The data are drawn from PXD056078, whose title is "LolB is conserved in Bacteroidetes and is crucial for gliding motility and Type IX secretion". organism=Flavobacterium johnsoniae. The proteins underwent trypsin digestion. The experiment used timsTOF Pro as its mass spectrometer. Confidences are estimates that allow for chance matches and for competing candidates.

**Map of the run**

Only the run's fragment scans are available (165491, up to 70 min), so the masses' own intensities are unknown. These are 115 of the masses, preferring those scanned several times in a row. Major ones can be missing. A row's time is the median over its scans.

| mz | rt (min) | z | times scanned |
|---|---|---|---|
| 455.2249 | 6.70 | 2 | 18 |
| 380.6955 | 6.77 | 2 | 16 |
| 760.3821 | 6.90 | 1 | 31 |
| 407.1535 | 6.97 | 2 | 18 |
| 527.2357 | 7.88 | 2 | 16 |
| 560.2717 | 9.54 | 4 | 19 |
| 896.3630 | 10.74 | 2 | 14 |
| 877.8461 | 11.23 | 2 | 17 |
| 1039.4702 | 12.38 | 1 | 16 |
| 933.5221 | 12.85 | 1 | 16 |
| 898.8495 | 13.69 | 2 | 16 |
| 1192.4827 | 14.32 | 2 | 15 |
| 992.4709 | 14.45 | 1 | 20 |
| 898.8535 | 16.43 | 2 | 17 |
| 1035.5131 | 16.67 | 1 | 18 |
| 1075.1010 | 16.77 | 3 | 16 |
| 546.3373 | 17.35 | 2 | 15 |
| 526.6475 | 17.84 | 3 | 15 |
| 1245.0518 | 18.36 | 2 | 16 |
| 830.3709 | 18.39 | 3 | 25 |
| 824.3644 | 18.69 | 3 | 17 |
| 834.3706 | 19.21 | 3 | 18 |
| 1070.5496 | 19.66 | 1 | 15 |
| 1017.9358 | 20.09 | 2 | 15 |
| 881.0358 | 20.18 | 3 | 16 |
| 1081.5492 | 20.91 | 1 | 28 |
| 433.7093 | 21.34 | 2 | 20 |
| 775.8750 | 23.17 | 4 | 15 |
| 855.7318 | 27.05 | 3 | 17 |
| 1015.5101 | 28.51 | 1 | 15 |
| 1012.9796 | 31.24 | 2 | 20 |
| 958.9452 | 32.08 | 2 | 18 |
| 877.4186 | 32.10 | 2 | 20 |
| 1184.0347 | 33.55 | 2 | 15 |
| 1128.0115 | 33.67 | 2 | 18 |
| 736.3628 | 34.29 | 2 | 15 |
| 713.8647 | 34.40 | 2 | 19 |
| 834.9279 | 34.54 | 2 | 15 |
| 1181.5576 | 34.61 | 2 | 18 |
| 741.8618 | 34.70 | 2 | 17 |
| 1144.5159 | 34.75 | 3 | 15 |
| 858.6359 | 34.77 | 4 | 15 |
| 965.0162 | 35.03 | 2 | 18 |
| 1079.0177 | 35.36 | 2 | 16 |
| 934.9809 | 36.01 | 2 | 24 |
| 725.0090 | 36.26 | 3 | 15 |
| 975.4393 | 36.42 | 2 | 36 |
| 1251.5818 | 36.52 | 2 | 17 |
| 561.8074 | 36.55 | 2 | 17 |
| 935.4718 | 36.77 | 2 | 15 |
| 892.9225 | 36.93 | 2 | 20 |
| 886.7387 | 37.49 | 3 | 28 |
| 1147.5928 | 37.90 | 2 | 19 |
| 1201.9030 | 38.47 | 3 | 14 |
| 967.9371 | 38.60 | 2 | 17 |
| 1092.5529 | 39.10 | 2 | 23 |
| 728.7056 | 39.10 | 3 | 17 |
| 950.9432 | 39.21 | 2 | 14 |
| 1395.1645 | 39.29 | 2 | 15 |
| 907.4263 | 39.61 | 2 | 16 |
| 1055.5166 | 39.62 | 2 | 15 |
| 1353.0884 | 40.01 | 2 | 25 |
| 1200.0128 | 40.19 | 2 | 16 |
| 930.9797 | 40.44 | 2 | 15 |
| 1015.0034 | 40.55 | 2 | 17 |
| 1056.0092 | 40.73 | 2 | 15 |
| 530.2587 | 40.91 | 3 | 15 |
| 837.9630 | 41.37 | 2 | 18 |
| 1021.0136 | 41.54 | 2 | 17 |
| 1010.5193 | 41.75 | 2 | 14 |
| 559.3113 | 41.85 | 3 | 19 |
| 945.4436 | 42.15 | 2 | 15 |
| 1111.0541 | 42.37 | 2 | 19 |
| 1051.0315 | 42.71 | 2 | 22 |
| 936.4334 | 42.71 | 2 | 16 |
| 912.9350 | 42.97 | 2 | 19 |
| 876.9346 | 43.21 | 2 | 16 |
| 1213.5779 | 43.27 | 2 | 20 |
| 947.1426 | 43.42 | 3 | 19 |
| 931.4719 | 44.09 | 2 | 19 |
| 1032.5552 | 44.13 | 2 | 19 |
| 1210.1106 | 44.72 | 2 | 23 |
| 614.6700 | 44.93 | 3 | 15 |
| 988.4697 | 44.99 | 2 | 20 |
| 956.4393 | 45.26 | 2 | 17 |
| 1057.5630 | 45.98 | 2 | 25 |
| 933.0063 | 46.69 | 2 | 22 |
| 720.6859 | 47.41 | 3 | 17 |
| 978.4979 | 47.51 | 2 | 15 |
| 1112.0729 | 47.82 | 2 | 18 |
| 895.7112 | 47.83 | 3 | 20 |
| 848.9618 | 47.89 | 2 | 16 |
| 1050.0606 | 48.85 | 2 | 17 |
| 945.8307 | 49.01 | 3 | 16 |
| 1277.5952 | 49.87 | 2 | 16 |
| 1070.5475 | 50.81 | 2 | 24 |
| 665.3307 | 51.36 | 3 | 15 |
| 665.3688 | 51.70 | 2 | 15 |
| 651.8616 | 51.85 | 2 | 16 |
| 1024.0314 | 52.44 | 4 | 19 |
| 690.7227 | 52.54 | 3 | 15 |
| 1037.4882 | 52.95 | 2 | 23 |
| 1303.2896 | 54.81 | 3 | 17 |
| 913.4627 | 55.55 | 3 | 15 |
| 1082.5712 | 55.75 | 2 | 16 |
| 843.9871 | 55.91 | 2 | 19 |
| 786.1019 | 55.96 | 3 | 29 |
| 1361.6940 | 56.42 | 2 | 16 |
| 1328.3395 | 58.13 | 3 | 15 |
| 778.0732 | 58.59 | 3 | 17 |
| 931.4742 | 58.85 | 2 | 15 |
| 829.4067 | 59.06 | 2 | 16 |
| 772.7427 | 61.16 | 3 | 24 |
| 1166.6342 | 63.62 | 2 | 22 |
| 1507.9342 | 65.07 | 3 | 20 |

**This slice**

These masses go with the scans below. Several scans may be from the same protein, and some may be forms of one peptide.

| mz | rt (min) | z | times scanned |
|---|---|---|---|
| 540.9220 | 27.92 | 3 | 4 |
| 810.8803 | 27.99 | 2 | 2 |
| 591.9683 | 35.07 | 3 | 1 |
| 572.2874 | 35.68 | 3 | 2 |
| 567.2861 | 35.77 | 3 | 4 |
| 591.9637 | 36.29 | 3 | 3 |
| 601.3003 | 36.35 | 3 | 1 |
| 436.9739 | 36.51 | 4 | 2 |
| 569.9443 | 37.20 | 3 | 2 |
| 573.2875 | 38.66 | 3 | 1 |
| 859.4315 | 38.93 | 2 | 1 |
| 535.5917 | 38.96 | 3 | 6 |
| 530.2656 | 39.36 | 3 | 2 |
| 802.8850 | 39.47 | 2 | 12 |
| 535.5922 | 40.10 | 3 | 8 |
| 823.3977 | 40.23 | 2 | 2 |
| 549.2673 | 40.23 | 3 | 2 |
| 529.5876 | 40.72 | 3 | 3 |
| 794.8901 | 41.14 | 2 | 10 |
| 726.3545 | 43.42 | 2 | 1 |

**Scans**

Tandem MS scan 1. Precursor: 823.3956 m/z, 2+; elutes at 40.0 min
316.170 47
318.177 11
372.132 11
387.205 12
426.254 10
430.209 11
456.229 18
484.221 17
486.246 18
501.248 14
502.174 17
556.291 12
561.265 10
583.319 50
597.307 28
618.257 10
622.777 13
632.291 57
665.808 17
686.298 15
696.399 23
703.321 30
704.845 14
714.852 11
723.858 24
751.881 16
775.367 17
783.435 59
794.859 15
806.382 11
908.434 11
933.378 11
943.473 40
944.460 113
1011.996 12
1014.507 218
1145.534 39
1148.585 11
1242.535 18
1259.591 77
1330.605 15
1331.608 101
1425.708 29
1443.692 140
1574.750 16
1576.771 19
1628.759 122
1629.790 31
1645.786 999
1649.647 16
Proposed peptide: AMLANMAC[Carbamidomethyl]SLIEH[Carbamidomethyl]K [toss-up]; or AMLANMAC[Carbamidomethyl]SLIE[Carbamidomethyl]HK [long shot]; or AMLANMAC[Carbamidomethyl]SLIEHK[Carbamidomethyl] [long shot]
Positional isomers that this scan does not fully resolve.
Source protein: Large ribosomal subunit protein bL17 (rplQ, A5FN14), if the peptide is right
Peak annotations, assuming the first: y4 (583.32) | y5 (696.40) | y6 (783.44) | y7 (943.47) | y8 (1014.51) | y9 (1145.53) | y10 (1259.59) | y11 (1330.61) | y11^2 (665.81) | y12 (1443.69) | y13 (1574.75) | b3 (316.17) | b4 (387.21) | b5 (501.25) | b6 (632.29) | b7 (703.32) | y12-H2O (1425.71) | b5-NH3 (484.22) | b7-NH3 (686.30) | b9-NH3 (933.38) | parent (1645.79) | internal-MLAN (430.21)

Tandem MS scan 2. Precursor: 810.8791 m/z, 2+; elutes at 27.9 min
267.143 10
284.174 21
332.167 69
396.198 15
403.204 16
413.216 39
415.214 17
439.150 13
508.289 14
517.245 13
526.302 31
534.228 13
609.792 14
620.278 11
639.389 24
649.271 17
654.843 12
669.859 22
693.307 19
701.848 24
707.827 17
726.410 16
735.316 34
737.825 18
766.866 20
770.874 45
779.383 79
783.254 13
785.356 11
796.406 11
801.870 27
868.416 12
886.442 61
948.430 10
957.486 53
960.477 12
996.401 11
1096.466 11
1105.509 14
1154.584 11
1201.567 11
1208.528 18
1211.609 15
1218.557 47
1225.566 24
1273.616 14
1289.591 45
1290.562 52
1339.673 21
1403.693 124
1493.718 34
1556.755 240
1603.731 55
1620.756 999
Proposed peptide: AM[Oxidation]LANM[Oxidation]AC[Carbamidomethyl]SLIEHK [near certain]
Source protein: Large ribosomal subunit protein bL17 (rplQ, A5FN14)
Peak annotations: y2 (284.17) | y3 (413.22) | y4 (526.30) | y5 (639.39) | y6 (726.41) | y7 (886.44) | y8 (957.49) | y10 (1218.56) | y10^2 (609.79) | y11 (1289.59) | y12^2 (701.85) | b3 (332.17) | b4 (403.20) | b5 (517.25) | b7 (735.32) | b11 (1208.53) | b13^2 (737.83) | y2-NH3 (267.14) | y4-H2O (508.29) | parent-H2O^2 (801.87) | parent (1620.76)

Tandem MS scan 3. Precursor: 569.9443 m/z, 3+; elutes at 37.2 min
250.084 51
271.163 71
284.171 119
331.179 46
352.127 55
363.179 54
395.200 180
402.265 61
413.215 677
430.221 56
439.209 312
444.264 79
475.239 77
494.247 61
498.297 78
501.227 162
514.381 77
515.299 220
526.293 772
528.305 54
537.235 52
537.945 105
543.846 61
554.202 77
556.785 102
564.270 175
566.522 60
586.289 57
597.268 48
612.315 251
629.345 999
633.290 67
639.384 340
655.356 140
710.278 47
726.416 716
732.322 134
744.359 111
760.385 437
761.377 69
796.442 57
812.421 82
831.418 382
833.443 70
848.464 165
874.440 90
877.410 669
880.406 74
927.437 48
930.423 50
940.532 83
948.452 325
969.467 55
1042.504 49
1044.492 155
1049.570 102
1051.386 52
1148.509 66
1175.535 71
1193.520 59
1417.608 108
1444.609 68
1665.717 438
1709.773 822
Against scan 2, the neutral mass is about 87.07 Da heavier. Recurring here: scan 2's y2, y3, y4, y5 and y6.
Proposed peptide: KAMLANMAC[Trioxidation]SLIEHK [very likely]
Source protein: Large ribosomal subunit protein bL17 (rplQ, A5FN14)
Peak annotations: y2 (284.17) | y3 (413.22) | y4 (526.29) | y5 (639.38) | y6 (726.42) | y7 (877.41) | y7^2 (439.21) | y8 (948.45) | y10 (1193.52) | y10^2 (597.27) | b3 (331.18) | b4 (444.26) | b5 (515.30) | b6 (629.35) | b7 (760.39) | b8 (831.42) | y3-H2O (395.20) | y8-H2O (930.42) | b6-NH3 (612.32) | parent-NH3^3 (564.27)

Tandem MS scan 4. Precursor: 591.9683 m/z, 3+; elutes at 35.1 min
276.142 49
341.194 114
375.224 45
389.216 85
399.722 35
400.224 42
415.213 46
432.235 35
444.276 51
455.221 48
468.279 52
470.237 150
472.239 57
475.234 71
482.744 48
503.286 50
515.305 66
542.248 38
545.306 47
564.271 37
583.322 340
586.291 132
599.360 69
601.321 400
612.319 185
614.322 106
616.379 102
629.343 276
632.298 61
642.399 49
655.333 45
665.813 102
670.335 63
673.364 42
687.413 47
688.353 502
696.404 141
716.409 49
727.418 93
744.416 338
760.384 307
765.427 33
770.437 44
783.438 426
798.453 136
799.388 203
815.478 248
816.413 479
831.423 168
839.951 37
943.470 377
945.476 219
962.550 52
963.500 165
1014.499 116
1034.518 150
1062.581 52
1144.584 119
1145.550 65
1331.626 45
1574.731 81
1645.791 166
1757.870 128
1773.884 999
Compared with scan 3, this peptide measures about 66.07 Da heavier. Shared peaks include scan 3's b5, b6, b7 and b8. Shifted by that mass, divided by the ion's charge: scan 3's y7 to 943.47, y7^2 to 472.24.
Proposed peptide: KAMLANMAC[Carbamidomethyl]SLIEH[Carbamidomethyl]K [likely]; or KAMLANMAC[Carbamidomethyl]SLIEHK[Carbamidomethyl] [long shot]
Positional isomers that this scan does not fully resolve.
Source protein: Large ribosomal subunit protein bL17 (rplQ, A5FN14), if the peptide is right
Peak annotations, assuming the first: y2 (341.19) | y3 (470.24) | y4 (583.32) | y5 (696.40) | y6 (783.44) | y7 (943.47) | y7^2 (472.24) | y8 (1014.50) | y9 (1145.55) | y11^2 (665.81) | y14 (1645.79) | b5 (515.31) | b6 (629.34) | b7 (760.38) | b8 (831.42) | y6-H2O (765.43) | y9-H2O^2 (564.27) | b6-NH3 (612.32) | parent-NH3^3 (586.29) | parent (1773.88)

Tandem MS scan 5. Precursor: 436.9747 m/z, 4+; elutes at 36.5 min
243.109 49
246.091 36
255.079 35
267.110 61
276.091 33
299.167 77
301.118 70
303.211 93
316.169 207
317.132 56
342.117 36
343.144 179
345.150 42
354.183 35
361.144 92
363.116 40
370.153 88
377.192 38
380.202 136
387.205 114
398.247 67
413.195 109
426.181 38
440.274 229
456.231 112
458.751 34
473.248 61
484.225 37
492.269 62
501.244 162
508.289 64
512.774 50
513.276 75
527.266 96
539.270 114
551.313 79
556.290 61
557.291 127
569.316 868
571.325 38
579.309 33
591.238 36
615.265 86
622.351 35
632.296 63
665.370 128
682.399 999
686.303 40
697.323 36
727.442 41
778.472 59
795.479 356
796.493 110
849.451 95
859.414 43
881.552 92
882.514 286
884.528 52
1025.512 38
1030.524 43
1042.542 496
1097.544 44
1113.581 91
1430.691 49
Proposed peptide: AMLANMAC[Carbamidomethyl]SLIEHKR [near certain]
Source protein: Large ribosomal subunit protein bL17 (rplQ, A5FN14)
Peak annotations: y2 (303.21) | y3 (440.27) | y4 (569.32) | y5 (682.40) | y6 (795.48) | y6^2 (398.25) | y7 (882.51) | y8 (1042.54) | y9 (1113.58) | y9^2 (557.29) | b3 (316.17) | b4 (387.21) | b5 (501.24) | b6 (632.30) | y4-H2O (551.31) | y5-NH3 (665.37) | y6-NH3 (778.47) | y8-NH3 (1025.51) | y8-H2O^2 (512.77) | b5-NH3 (484.23) | b6-NH3 (615.27) | b7-NH3 (686.30) | internal-NM (246.09) | internal-EH (267.11) | internal-MAC[Carbamidomethyl] (363.12) | internal-IEHK (508.29)

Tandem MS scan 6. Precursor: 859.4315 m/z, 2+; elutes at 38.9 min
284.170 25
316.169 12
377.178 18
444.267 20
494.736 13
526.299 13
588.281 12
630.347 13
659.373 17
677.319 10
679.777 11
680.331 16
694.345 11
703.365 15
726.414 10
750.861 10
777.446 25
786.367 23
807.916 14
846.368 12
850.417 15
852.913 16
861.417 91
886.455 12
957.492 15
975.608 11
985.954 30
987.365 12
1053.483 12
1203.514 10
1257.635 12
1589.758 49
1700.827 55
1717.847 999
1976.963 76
Compared with scan 3, this peptide measures about 10.04 Da heavier. Recurring here: that scan's b4, y2, y4 and y6.
Proposed peptide: KAMLAN[Deamidated]MAC[Carbamidomethyl]SLIEHK [likely]
Source protein: Large ribosomal subunit protein bL17 (rplQ, A5FN14), if the peptide is right
Peak annotations: y2 (284.17) | y4 (526.30) | y6 (726.41) | y7 (886.46) | y8 (957.49) | y12^2 (694.35) | y14 (1589.76) | b4 (444.27) | b14^2 (786.37) | y13-H2O^2 (750.86) | b11-NH3^2 (588.28) | parent-H2O^2 (850.42) | parent (1717.85)

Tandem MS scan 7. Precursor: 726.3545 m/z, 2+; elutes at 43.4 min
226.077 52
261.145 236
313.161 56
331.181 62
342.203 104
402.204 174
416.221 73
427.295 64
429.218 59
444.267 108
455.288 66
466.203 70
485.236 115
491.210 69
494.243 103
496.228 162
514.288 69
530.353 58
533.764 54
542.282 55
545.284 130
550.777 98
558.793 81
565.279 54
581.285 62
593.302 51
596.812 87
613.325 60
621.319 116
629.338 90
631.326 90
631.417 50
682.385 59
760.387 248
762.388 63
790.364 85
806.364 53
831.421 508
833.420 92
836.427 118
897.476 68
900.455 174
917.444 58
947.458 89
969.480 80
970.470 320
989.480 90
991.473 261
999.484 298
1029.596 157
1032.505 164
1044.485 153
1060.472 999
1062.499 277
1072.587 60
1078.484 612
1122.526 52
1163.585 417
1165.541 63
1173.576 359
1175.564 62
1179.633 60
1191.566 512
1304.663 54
Compared with scan 3, this peptide measures about 256.12 Da lighter. Shared peaks include scan 3's b3, b4, b6, b7 and b8.
Proposed peptide: KAMLANMAC[Carbamidomethyl]SLIE [near certain]
Source protein: Large ribosomal subunit protein bL17 (rplQ, A5FN14)
Peak annotations: y2 (261.15) | b3 (331.18) | b4 (444.27) | b6 (629.34) | b7 (760.39) | b8 (831.42) | b8^2 (416.22) | b9^2 (496.23) | b10 (1078.48) | b11 (1191.57) | b12 (1304.66) | b10-H2O (1060.47) | b11-H2O (1173.58)

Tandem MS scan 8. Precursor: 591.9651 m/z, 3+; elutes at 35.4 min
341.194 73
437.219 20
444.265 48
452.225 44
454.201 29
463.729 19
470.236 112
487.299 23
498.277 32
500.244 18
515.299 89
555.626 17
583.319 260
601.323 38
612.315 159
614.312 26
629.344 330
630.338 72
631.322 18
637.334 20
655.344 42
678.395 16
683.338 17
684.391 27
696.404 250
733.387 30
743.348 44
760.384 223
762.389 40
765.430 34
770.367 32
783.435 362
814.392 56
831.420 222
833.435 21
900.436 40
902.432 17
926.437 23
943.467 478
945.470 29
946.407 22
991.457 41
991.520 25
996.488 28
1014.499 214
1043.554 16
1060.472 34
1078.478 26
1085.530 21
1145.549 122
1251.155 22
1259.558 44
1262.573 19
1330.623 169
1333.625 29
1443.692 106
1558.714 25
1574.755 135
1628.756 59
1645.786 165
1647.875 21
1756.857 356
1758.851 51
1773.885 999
Compared with scan 3, this peptide measures about 66.06 Da heavier. Recurring here: scan 3's b4, b5, b6, b7 and b8. Shifted by that mass: that scan's y7 to 943.47, y8 to 1014.50.
Proposed peptide: KAMLANMAC[Carbamidomethyl]SLIEH[Carbamidomethyl]K [likely]; or KAMLANMAC[Carbamidomethyl]SLIEHK[Carbamidomethyl] [long shot]
Positional isomers that this scan does not fully resolve.
Source protein: Large ribosomal subunit protein bL17 (rplQ, A5FN14), if the peptide is right
Peak annotations, assuming the first: y2 (341.19) | y3 (470.24) | y4 (583.32) | y5 (696.40) | y6 (783.44) | y7 (943.47) | y8 (1014.50) | y9 (1145.55) | y11 (1330.62) | y12 (1443.69) | y13 (1574.76) | y14 (1645.79) | b4 (444.27) | b5 (515.30) | b6 (629.34) | b7 (760.38) | b8 (831.42) | b9 (991.46) | b10 (1078.48) | b14^2 (814.39) | y3-H2O (452.23) | y5-H2O (678.40) | y6-H2O (765.43) | y7-NH3 (926.44) | y7-NH3^2 (463.73) | y8-H2O (996.49) | y14-NH3 (1628.76) | b5-NH3 (498.28) | b6-NH3 (612.32) | b10-H2O (1060.47) | parent (1773.89)

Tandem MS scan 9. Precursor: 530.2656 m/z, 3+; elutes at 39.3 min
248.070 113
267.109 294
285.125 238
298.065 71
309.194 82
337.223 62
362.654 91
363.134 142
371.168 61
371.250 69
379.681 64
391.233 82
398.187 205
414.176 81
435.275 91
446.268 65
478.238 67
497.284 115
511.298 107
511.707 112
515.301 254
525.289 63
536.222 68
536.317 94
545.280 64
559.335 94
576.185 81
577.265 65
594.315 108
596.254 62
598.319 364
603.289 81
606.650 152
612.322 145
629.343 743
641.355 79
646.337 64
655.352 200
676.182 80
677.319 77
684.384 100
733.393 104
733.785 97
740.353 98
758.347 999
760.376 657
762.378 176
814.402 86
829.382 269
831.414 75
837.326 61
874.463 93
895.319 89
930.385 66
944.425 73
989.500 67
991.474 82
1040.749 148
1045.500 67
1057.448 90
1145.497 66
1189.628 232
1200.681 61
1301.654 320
Relative to scan 7, the neutral mass is about 137.08 Da heavier. Shared peaks include that scan's b6, b7 and b8.
Proposed peptide: KAMLANMAC[Carbamidomethyl]SLIEH [very likely]
Source protein: Large ribosomal subunit protein bL17 (rplQ, A5FN14)
Peak annotations: y2 (285.13) | y5 (598.32) | y6 (758.35) | y6^2 (379.68) | y7 (829.38) | y10 (1145.50) | b5 (515.30) | b6 (629.34) | b7 (760.38) | b8 (831.41) | y2-H2O (267.11) | y6-H2O (740.35) | y9-NH3 (1057.45) | b5-H2O (497.28) | b6-NH3 (612.32) | b8-NH3 (814.40) | internal-C[Carbamidomethyl]S (248.07)

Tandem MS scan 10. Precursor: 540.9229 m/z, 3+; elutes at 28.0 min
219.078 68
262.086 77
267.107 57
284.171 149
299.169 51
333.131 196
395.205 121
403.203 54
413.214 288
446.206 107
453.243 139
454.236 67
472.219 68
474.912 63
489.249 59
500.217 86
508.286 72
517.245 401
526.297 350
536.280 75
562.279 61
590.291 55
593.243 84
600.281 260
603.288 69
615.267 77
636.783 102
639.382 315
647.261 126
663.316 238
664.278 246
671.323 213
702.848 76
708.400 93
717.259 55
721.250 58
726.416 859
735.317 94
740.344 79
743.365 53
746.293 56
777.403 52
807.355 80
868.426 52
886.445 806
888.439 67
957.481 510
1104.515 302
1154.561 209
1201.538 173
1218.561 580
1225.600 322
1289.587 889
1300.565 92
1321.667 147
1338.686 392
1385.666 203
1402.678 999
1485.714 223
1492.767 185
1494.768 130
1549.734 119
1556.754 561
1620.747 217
Same neutral mass as scan 2, in a different charge state and at about the same time. Recurring here: that scan's y3, y4, y5, y6, y7, y8, y10 and y11.
Proposed peptide: AM[Oxidation]LANM[Oxidation]AC[Carbamidomethyl]SLIEHK [near certain]
Source protein: Large ribosomal subunit protein bL17 (rplQ, A5FN14)
Peak annotations: y2 (284.17) | y3 (413.21) | y4 (526.30) | y5 (639.38) | y6 (726.42) | y7 (886.45) | y8 (957.48) | y9 (1104.52) | y10 (1218.56) | y11 (1289.59) | y12 (1402.68) | b2 (219.08) | b4 (403.20) | b5 (517.25) | b6 (664.28) | b7 (735.32) | y3-H2O (395.21) | y4-H2O (508.29) | y6-H2O (708.40) | y7-H2O (868.43) | y10-CH4SO (1154.56) | y10-NH3 (1201.54) | y11-CH4SO (1225.60) | y11-NH3^2 (636.78) | y12-CH4SO (1338.69) | y12-NH3 (1385.67) | y13-CH4SO (1485.71) | b5-CH4SO (453.24) | b5-NH3 (500.22) | b6-CH4SO (600.28) | a5 (489.25) | parent (1620.75) | internal-NM[Oxidation] (262.09) | internal-EH (267.11) | internal-LAN (299.17) | internal-M[Oxidation]LAN (446.21)

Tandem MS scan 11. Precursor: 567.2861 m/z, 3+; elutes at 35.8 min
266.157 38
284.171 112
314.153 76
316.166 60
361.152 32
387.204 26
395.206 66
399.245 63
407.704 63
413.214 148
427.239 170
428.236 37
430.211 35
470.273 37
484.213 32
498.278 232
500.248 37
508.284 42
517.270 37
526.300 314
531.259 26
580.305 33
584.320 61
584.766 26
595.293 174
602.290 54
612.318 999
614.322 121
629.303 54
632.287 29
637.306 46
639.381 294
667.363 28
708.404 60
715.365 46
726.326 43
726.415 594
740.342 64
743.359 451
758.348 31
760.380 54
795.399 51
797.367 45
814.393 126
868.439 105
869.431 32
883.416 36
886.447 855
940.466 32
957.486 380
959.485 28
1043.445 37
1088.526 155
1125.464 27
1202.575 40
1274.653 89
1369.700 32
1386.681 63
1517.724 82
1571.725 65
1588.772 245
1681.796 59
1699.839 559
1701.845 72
Proposed peptide: unidentified

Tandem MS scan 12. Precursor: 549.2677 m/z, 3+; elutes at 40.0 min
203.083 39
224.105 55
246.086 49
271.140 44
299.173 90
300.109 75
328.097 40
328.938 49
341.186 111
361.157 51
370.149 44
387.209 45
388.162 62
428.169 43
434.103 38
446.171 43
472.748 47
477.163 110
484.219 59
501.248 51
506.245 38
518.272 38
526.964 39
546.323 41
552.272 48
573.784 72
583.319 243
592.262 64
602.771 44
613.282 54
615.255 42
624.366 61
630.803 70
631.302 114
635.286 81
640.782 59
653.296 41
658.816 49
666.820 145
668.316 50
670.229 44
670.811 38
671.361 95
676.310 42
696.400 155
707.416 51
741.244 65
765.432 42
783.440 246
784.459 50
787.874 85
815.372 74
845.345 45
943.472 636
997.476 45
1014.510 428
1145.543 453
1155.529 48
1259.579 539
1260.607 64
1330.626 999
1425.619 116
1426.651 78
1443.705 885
Compared with scan 5, this peptide measures about 99.09 Da lighter. The peaks in common include scan 5's b4 and b5. Shifted by that mass: that scan's y5 to 583.32 (y4 here), y6 to 696.40 (y5 here), y7 to 783.44 (y6 here), y8 to 943.47 (y7 here), y9 to 1014.51 (y8 here).
Proposed peptide: AMLANMAC[Carbamidomethyl]SLIEH[Carbamidomethyl]K [likely]; or AMLANMAC[Carbamidomethyl]SLIEHK[Carbamidomethyl] [long shot]
Positional isomers that this scan does not fully resolve.
Source protein: Large ribosomal subunit protein bL17 (rplQ, A5FN14), if the peptide is right
Peak annotations, assuming the first: y4 (583.32) | y5 (696.40) | y6 (783.44) | y7 (943.47) | y8 (1014.51) | y9 (1145.54) | y10 (1259.58) | y11 (1330.63) | y12 (1443.71) | y13^2 (787.87) | b2 (203.08) | b4 (387.21) | b5 (501.25) | y6-H2O (765.43) | y8-NH3 (997.48) | b5-NH3 (484.22) | b6-NH3 (615.26) | b8-H2O (845.35) | internal-LAN (299.17) | internal-ANMA (388.16)

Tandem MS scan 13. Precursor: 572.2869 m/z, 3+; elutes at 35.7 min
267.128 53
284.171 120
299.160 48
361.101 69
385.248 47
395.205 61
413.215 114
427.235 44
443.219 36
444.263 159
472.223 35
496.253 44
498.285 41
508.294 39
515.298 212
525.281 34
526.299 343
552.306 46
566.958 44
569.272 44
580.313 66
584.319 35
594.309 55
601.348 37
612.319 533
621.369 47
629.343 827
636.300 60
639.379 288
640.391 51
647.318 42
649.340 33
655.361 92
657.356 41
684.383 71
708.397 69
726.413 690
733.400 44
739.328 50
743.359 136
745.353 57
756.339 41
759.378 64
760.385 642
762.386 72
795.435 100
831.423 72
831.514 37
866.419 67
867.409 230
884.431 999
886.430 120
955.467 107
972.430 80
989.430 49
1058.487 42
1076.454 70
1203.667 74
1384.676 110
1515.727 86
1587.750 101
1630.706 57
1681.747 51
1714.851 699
Proposed peptide: no peptide assigned

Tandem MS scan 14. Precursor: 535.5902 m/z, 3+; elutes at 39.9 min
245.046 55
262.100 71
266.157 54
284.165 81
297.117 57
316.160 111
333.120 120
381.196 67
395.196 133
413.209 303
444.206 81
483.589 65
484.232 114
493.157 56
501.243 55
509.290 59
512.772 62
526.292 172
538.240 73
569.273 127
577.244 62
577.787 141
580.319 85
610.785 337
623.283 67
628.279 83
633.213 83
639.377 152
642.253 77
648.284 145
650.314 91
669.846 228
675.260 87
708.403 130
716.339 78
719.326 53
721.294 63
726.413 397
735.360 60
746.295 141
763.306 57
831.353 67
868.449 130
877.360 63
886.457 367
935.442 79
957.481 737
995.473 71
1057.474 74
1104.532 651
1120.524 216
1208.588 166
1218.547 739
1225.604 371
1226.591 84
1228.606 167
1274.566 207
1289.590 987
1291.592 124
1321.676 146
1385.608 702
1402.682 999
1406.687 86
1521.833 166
Compared with scan 2, this peptide measures about 15.99 Da lighter. Shared peaks include scan 2's y3, y4, y5, y6, y7, y8, y10 and y11. Shifted by that mass: that scan's b5 to 501.24, b7 to 719.33.
Proposed peptide: AMLANM[Oxidation]AC[Carbamidomethyl]SLIEHK [very likely]
Source protein: Large ribosomal subunit protein bL17 (rplQ, A5FN14)
Peak annotations: y3 (413.21) | y4 (526.29) | y5 (639.38) | y6 (726.41) | y7 (886.46) | y8 (957.48) | y9 (1104.53) | y10 (1218.55) | y11 (1289.59) | y12 (1402.68) | b5 (501.24) | b6 (648.28) | b7 (719.33) | y3-H2O (395.20) | y6-H2O (708.40) | y7-H2O (868.45) | y11-CH4SO (1225.60) | b5-NH3 (484.23) | internal-ANM[Oxidation] (333.12)

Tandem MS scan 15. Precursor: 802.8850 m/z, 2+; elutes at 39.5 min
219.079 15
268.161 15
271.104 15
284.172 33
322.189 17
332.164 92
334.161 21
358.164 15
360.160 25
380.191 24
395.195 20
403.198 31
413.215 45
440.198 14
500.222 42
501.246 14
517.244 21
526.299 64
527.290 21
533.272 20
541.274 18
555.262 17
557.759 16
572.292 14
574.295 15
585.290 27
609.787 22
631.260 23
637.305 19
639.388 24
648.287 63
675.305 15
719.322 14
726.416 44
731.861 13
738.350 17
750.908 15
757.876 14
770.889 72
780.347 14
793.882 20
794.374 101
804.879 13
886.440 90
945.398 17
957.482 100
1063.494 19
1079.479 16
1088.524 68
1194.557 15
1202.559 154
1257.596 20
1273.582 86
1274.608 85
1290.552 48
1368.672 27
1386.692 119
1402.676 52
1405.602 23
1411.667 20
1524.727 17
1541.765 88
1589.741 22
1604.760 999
The same neutral mass as scan 14, at another charge and at about the same time. A modification may sit on another residue here, which would move the fragments between the two sites. Shared peaks include scan 14's b6, b7, y3, y4, y5, y6, y7 and y8.
Proposed peptide: AM[Oxidation]LANMAC[Carbamidomethyl]SLIEHK [near certain]
Source protein: Large ribosomal subunit protein bL17 (rplQ, A5FN14)
Peak annotations: y2 (284.17) | y3 (413.22) | y4 (526.30) | y5 (639.39) | y6 (726.42) | y7 (886.44) | y8 (957.48) | y9 (1088.52) | y10 (1202.56) | y11^2 (637.31) | y12 (1386.69) | b2 (219.08) | b3 (332.16) | b4 (403.20) | b5 (517.24) | b6 (648.29) | b7 (719.32) | b10 (1079.48) | y12-H2O (1368.67) | b5-NH3 (500.22) | b6-NH3 (631.26) | b12-CH4SO (1257.60) | parent-CH4SO^2 (770.89) | parent-H2O^2 (793.88) | parent-NH3^2 (794.37) | parent (1604.76) | internal-IEH (380.19)

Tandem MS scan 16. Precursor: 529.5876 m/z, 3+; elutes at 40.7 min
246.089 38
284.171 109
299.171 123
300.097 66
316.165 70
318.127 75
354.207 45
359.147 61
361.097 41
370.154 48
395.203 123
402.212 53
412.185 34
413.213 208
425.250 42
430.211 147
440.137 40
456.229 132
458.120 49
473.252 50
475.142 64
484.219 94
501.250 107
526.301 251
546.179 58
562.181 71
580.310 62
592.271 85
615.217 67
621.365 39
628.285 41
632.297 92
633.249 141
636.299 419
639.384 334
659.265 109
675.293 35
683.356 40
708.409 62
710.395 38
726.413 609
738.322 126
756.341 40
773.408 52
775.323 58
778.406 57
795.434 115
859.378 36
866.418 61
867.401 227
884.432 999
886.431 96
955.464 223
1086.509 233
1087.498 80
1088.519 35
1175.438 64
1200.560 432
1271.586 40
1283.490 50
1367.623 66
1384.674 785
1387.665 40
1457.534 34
Proposed peptide: no reliable match

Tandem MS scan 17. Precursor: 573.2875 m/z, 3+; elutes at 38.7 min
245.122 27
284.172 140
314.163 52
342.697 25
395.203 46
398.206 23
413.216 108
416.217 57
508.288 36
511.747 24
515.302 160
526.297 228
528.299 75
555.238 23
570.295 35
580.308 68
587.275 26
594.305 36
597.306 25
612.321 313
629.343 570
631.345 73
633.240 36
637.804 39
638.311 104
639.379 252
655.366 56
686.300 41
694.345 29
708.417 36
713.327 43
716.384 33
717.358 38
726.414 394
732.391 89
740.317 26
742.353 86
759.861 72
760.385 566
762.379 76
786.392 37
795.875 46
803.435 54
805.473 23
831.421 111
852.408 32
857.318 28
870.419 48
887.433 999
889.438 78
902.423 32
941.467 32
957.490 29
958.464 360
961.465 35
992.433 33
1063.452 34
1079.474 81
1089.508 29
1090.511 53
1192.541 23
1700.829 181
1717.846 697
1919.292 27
Proposed peptide: not identified

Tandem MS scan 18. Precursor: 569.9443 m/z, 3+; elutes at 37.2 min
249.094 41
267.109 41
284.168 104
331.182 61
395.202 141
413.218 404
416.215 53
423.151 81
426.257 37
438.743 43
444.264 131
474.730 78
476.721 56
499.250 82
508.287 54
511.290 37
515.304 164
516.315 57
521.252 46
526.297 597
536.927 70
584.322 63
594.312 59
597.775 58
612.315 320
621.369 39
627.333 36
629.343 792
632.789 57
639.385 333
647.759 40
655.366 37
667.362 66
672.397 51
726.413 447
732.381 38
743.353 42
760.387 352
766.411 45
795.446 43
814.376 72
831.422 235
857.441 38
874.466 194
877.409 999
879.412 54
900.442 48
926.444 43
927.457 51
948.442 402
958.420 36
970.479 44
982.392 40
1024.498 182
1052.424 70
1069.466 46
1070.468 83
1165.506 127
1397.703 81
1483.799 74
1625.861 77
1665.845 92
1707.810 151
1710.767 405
The same precursor as scan 3 and at about the same time. Shared peaks include that scan's b8, y2, y3, y4, y5, y6, y7 and y8.
Proposed peptide: KAMLANMAC[Trioxidation]SLIEHK [very likely]
Source protein: Large ribosomal subunit protein bL17 (rplQ, A5FN14)
Peak annotations: y2 (284.17) | y3 (413.22) | y4 (526.30) | y5 (639.39) | y6 (726.41) | y7 (877.41) | y8 (948.44) | y8^2 (474.73) | y11^2 (632.79) | b3 (331.18) | b4 (444.26) | b5 (515.30) | b6 (629.34) | b7 (760.39) | b8 (831.42) | b8^2 (416.22) | b10 (1069.47) | y3-H2O (395.20) | y4-H2O (508.29) | y5-H2O (621.37) | b4-H2O (426.26) | b6-NH3 (612.32) | b7-NH3 (743.35) | b10-NH3 (1052.42) | b11-NH3 (1165.51) | internal-EH (267.11)

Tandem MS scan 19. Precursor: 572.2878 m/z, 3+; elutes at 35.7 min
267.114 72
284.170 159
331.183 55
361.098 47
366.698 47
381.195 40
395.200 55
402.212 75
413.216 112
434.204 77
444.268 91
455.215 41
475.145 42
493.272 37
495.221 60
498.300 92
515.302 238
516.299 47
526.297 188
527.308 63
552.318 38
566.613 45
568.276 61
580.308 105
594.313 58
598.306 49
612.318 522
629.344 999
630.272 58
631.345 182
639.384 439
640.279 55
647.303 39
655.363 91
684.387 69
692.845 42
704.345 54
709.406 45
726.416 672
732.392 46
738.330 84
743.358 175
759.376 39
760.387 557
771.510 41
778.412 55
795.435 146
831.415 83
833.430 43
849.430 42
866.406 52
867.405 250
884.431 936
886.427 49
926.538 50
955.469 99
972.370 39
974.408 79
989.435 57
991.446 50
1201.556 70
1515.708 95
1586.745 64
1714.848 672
Proposed peptide: unassigned

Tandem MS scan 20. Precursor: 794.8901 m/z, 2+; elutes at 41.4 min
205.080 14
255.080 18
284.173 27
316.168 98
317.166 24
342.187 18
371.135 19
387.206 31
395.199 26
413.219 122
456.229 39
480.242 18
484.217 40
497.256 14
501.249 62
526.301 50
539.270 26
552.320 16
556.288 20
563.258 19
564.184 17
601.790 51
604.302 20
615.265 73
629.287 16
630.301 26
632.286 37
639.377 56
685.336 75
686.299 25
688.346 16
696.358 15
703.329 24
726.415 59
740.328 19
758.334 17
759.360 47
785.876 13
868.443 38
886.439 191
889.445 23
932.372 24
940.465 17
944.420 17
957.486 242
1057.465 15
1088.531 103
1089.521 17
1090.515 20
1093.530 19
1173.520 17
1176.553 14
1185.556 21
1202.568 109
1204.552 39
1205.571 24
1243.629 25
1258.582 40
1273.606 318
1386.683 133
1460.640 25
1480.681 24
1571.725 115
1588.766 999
Compared with scan 14, the neutral mass is about 15.98 Da lighter. Shared peaks include that scan's b5, y3, y4, y5, y6, y7 and y8. Shifted by that mass: scan 14's b6 to 632.29, b7 to 703.33, y9 to 1088.53, y10 to 1202.57, y11 to 1273.61.
Proposed peptide: AMLANMAC[Carbamidomethyl]SLIEHK [near certain]
Source protein: Large ribosomal subunit protein bL17 (rplQ, A5FN14)
Peak annotations: y2 (284.17) | y3 (413.22) | y4 (526.30) | y5 (639.38) | y6 (726.42) | y7 (886.44) | y8 (957.49) | y9 (1088.53) | y10 (1202.57) | y10^2 (601.79) | y11 (1273.61) | y12 (1386.68) | y13^2 (759.36) | b3 (316.17) | b4 (387.21) | b5 (501.25) | b6 (632.29) | b7 (703.33) | b11 (1176.55) | y3-H2O (395.20) | y7-H2O (868.44) | y8-NH3 (940.47) | y10-NH3 (1185.56) | y12-NH3^2 (685.34) | b5-NH3 (484.22) | b6-NH3 (615.27) | b7-NH3 (686.30) | b9-H2O (932.37) | parent-H2O^2 (785.88) | parent (1588.77)

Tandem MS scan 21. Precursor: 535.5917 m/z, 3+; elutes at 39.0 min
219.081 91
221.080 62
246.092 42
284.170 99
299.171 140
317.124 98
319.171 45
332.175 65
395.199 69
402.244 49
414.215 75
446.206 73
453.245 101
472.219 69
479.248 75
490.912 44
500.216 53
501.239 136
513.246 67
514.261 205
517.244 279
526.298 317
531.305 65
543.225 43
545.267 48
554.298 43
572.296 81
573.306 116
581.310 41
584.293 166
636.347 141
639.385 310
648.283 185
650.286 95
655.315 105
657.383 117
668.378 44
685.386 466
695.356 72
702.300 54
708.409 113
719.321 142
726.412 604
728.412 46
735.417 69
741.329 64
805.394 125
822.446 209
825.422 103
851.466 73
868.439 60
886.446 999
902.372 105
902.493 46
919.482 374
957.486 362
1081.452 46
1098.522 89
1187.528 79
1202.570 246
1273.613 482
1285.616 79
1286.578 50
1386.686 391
The same neutral mass as scan 15, at another charge. Shared peaks include that scan's y2, y4, y5, y6, y7, y8, y10 and y12.
Proposed peptide: AM[Oxidation]LANMAC[Carbamidomethyl]SLIEHK [near certain]
Source protein: Large ribosomal subunit protein bL17 (rplQ, A5FN14)
Peak annotations: y2 (284.17) | y4 (526.30) | y5 (639.39) | y6 (726.41) | y7 (886.45) | y8 (957.49) | y8^2 (479.25) | y10 (1202.57) | y11 (1273.61) | y12 (1386.69) | b2 (219.08) | b5 (517.24) | b6 (648.28) | b7 (719.32) | y3-H2O (395.20) | y6-H2O (708.41) | y7-H2O (868.44) | b5-CH4SO (453.25) | b5-NH3 (500.22) | b7-NH3 (702.30) | parent-CH4SO^3 (514.26) | internal-NM (246.09) | internal-LAN (299.17) | internal-M[Oxidation]LAN (446.21)

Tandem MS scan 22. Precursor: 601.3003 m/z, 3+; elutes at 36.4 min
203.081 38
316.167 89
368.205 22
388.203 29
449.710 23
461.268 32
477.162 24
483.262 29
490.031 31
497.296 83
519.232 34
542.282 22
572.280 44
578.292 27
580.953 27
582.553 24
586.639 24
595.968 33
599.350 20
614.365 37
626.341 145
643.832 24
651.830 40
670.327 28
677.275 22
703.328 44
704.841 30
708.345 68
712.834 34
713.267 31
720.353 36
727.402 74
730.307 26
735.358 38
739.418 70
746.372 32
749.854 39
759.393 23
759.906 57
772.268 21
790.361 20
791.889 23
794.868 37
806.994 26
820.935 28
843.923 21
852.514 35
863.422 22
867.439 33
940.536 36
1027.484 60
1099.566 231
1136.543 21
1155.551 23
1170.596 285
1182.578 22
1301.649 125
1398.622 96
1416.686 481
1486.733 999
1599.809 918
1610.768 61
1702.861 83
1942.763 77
Proposed peptide: AMLANMAC[Carbamidomethyl]SLIEH[Carbamidomethyl]KR [long shot]; or AMLANMAC[Carbamidomethyl]SLIEHK[Carbamidomethyl]R [long shot]
Positional isomers that this scan does not fully resolve.
Source protein: Large ribosomal subunit protein bL17 (rplQ, A5FN14), if the peptide is right
Peak annotations, assuming the first: y3 (497.30) | y4 (626.34) | y5 (739.42) | y6 (852.51) | y8 (1099.57) | y9 (1170.60) | y10 (1301.65) | y11^2 (708.35) | y12 (1486.73) | y13 (1599.81) | b2 (203.08) | b3 (316.17) | b7 (703.33) | y7-H2O^2 (461.27) | y12-NH3^2 (735.36) | y13-NH3^2 (791.89) | b14-NH3 (1610.77) | internal-NMAC[Carbamidomethyl] (477.16)

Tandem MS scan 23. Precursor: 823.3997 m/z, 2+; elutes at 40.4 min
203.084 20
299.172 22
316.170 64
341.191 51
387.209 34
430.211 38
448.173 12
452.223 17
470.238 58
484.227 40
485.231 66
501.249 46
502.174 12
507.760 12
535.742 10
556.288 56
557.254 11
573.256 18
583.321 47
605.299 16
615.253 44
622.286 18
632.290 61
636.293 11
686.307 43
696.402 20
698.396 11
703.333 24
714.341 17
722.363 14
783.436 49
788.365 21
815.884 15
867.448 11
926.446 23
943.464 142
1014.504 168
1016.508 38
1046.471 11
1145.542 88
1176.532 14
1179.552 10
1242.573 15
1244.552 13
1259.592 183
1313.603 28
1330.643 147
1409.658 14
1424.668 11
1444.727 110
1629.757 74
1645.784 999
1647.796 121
Compared with scan 20, this peptide measures about 57.02 Da heavier. Recurring here: scan 20's b3, b4, b5, b6 and b7. Shifted by that mass: that scan's y2 to 341.19, y3 to 470.24, y4 to 583.32, y5 to 696.40, y6 to 783.44.
Proposed peptide: AMLANMAC[Carbamidomethyl]SLIEH[Carbamidomethyl]K [likely]
Source protein: Large ribosomal subunit protein bL17 (rplQ, A5FN14), if the peptide is right
Peak annotations: y2 (341.19) | y3 (470.24) | y4 (583.32) | y5 (696.40) | y6 (783.44) | y7 (943.46) | y8 (1014.50) | y8^2 (507.76) | y9 (1145.54) | y10 (1259.59) | y11 (1330.64) | y12^2 (722.36) | b2 (203.08) | b3 (316.17) | b4 (387.21) | b5 (501.25) | b6 (632.29) | b7 (703.33) | y3-H2O (452.22) | y7-NH3 (926.45) | y10-NH3 (1242.57) | y11-NH3 (1313.60) | b5-NH3 (484.23) | b6-NH3 (615.25) | b7-NH3 (686.31) | parent (1645.78) | internal-LAN (299.17) | internal-MLAN (430.21)

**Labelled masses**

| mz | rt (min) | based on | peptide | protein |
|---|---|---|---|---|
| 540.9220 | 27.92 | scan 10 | AM[Oxidation]LANM[Oxidation]AC[Carbamidomethyl]SLIEHK | rplQ |
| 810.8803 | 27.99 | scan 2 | AM[Oxidation]LANM[Oxidation]AC[Carbamidomethyl]SLIEHK | rplQ |
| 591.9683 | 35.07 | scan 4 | KAMLANMAC[Carbamidomethyl]SLIEH[Carbamidomethyl]K (uncertain) | rplQ, if the peptide is right |
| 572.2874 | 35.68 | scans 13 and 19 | unassigned | - |
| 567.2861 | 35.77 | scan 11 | unassigned | - |
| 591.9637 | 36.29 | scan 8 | KAMLANMAC[Carbamidomethyl]SLIEH[Carbamidomethyl]K (uncertain) | rplQ, if the peptide is right |
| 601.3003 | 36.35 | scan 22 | AMLANMAC[Carbamidomethyl]SLIEH[Carbamidomethyl]KR (only a guess) | rplQ, if the peptide is right |
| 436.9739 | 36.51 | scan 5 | AMLANMAC[Carbamidomethyl]SLIEHKR | rplQ |
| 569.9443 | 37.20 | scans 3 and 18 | KAMLANMAC[Trioxidation]SLIEHK | rplQ |
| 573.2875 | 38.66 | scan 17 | unassigned | - |
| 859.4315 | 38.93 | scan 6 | KAMLAN[Deamidated]MAC[Carbamidomethyl]SLIEHK (uncertain) | rplQ, if the peptide is right |
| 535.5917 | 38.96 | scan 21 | AM[Oxidation]LANMAC[Carbamidomethyl]SLIEHK | rplQ |
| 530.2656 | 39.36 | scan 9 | KAMLANMAC[Carbamidomethyl]SLIEH | rplQ |
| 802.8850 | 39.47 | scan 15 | AM[Oxidation]LANMAC[Carbamidomethyl]SLIEHK | rplQ |
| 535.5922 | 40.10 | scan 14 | AMLANM[Oxidation]AC[Carbamidomethyl]SLIEHK | rplQ |
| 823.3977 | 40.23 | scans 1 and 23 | AMLANMAC[Carbamidomethyl]SLIEH[Carbamidomethyl]K (uncertain) | rplQ, if the peptide is right |
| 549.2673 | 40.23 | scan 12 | AMLANMAC[Carbamidomethyl]SLIEH[Carbamidomethyl]K (uncertain) | rplQ, if the peptide is right |
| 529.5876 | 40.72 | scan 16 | unassigned | - |
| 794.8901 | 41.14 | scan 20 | AMLANMAC[Carbamidomethyl]SLIEHK | rplQ |
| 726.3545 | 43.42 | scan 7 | KAMLANMAC[Carbamidomethyl]SLIE | rplQ |

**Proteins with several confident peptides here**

- Scans 2, 3, 5, 7, 9, 10, 14, 15, 18, 20 and 21: 5 peptides of Large ribosomal subunit protein bL17 (rplQ, A5FN14). These scans cover residues 18-33 of its 163 residues. Scans 1, 4, 6, 8, 12, 22 and 23 may belong here too.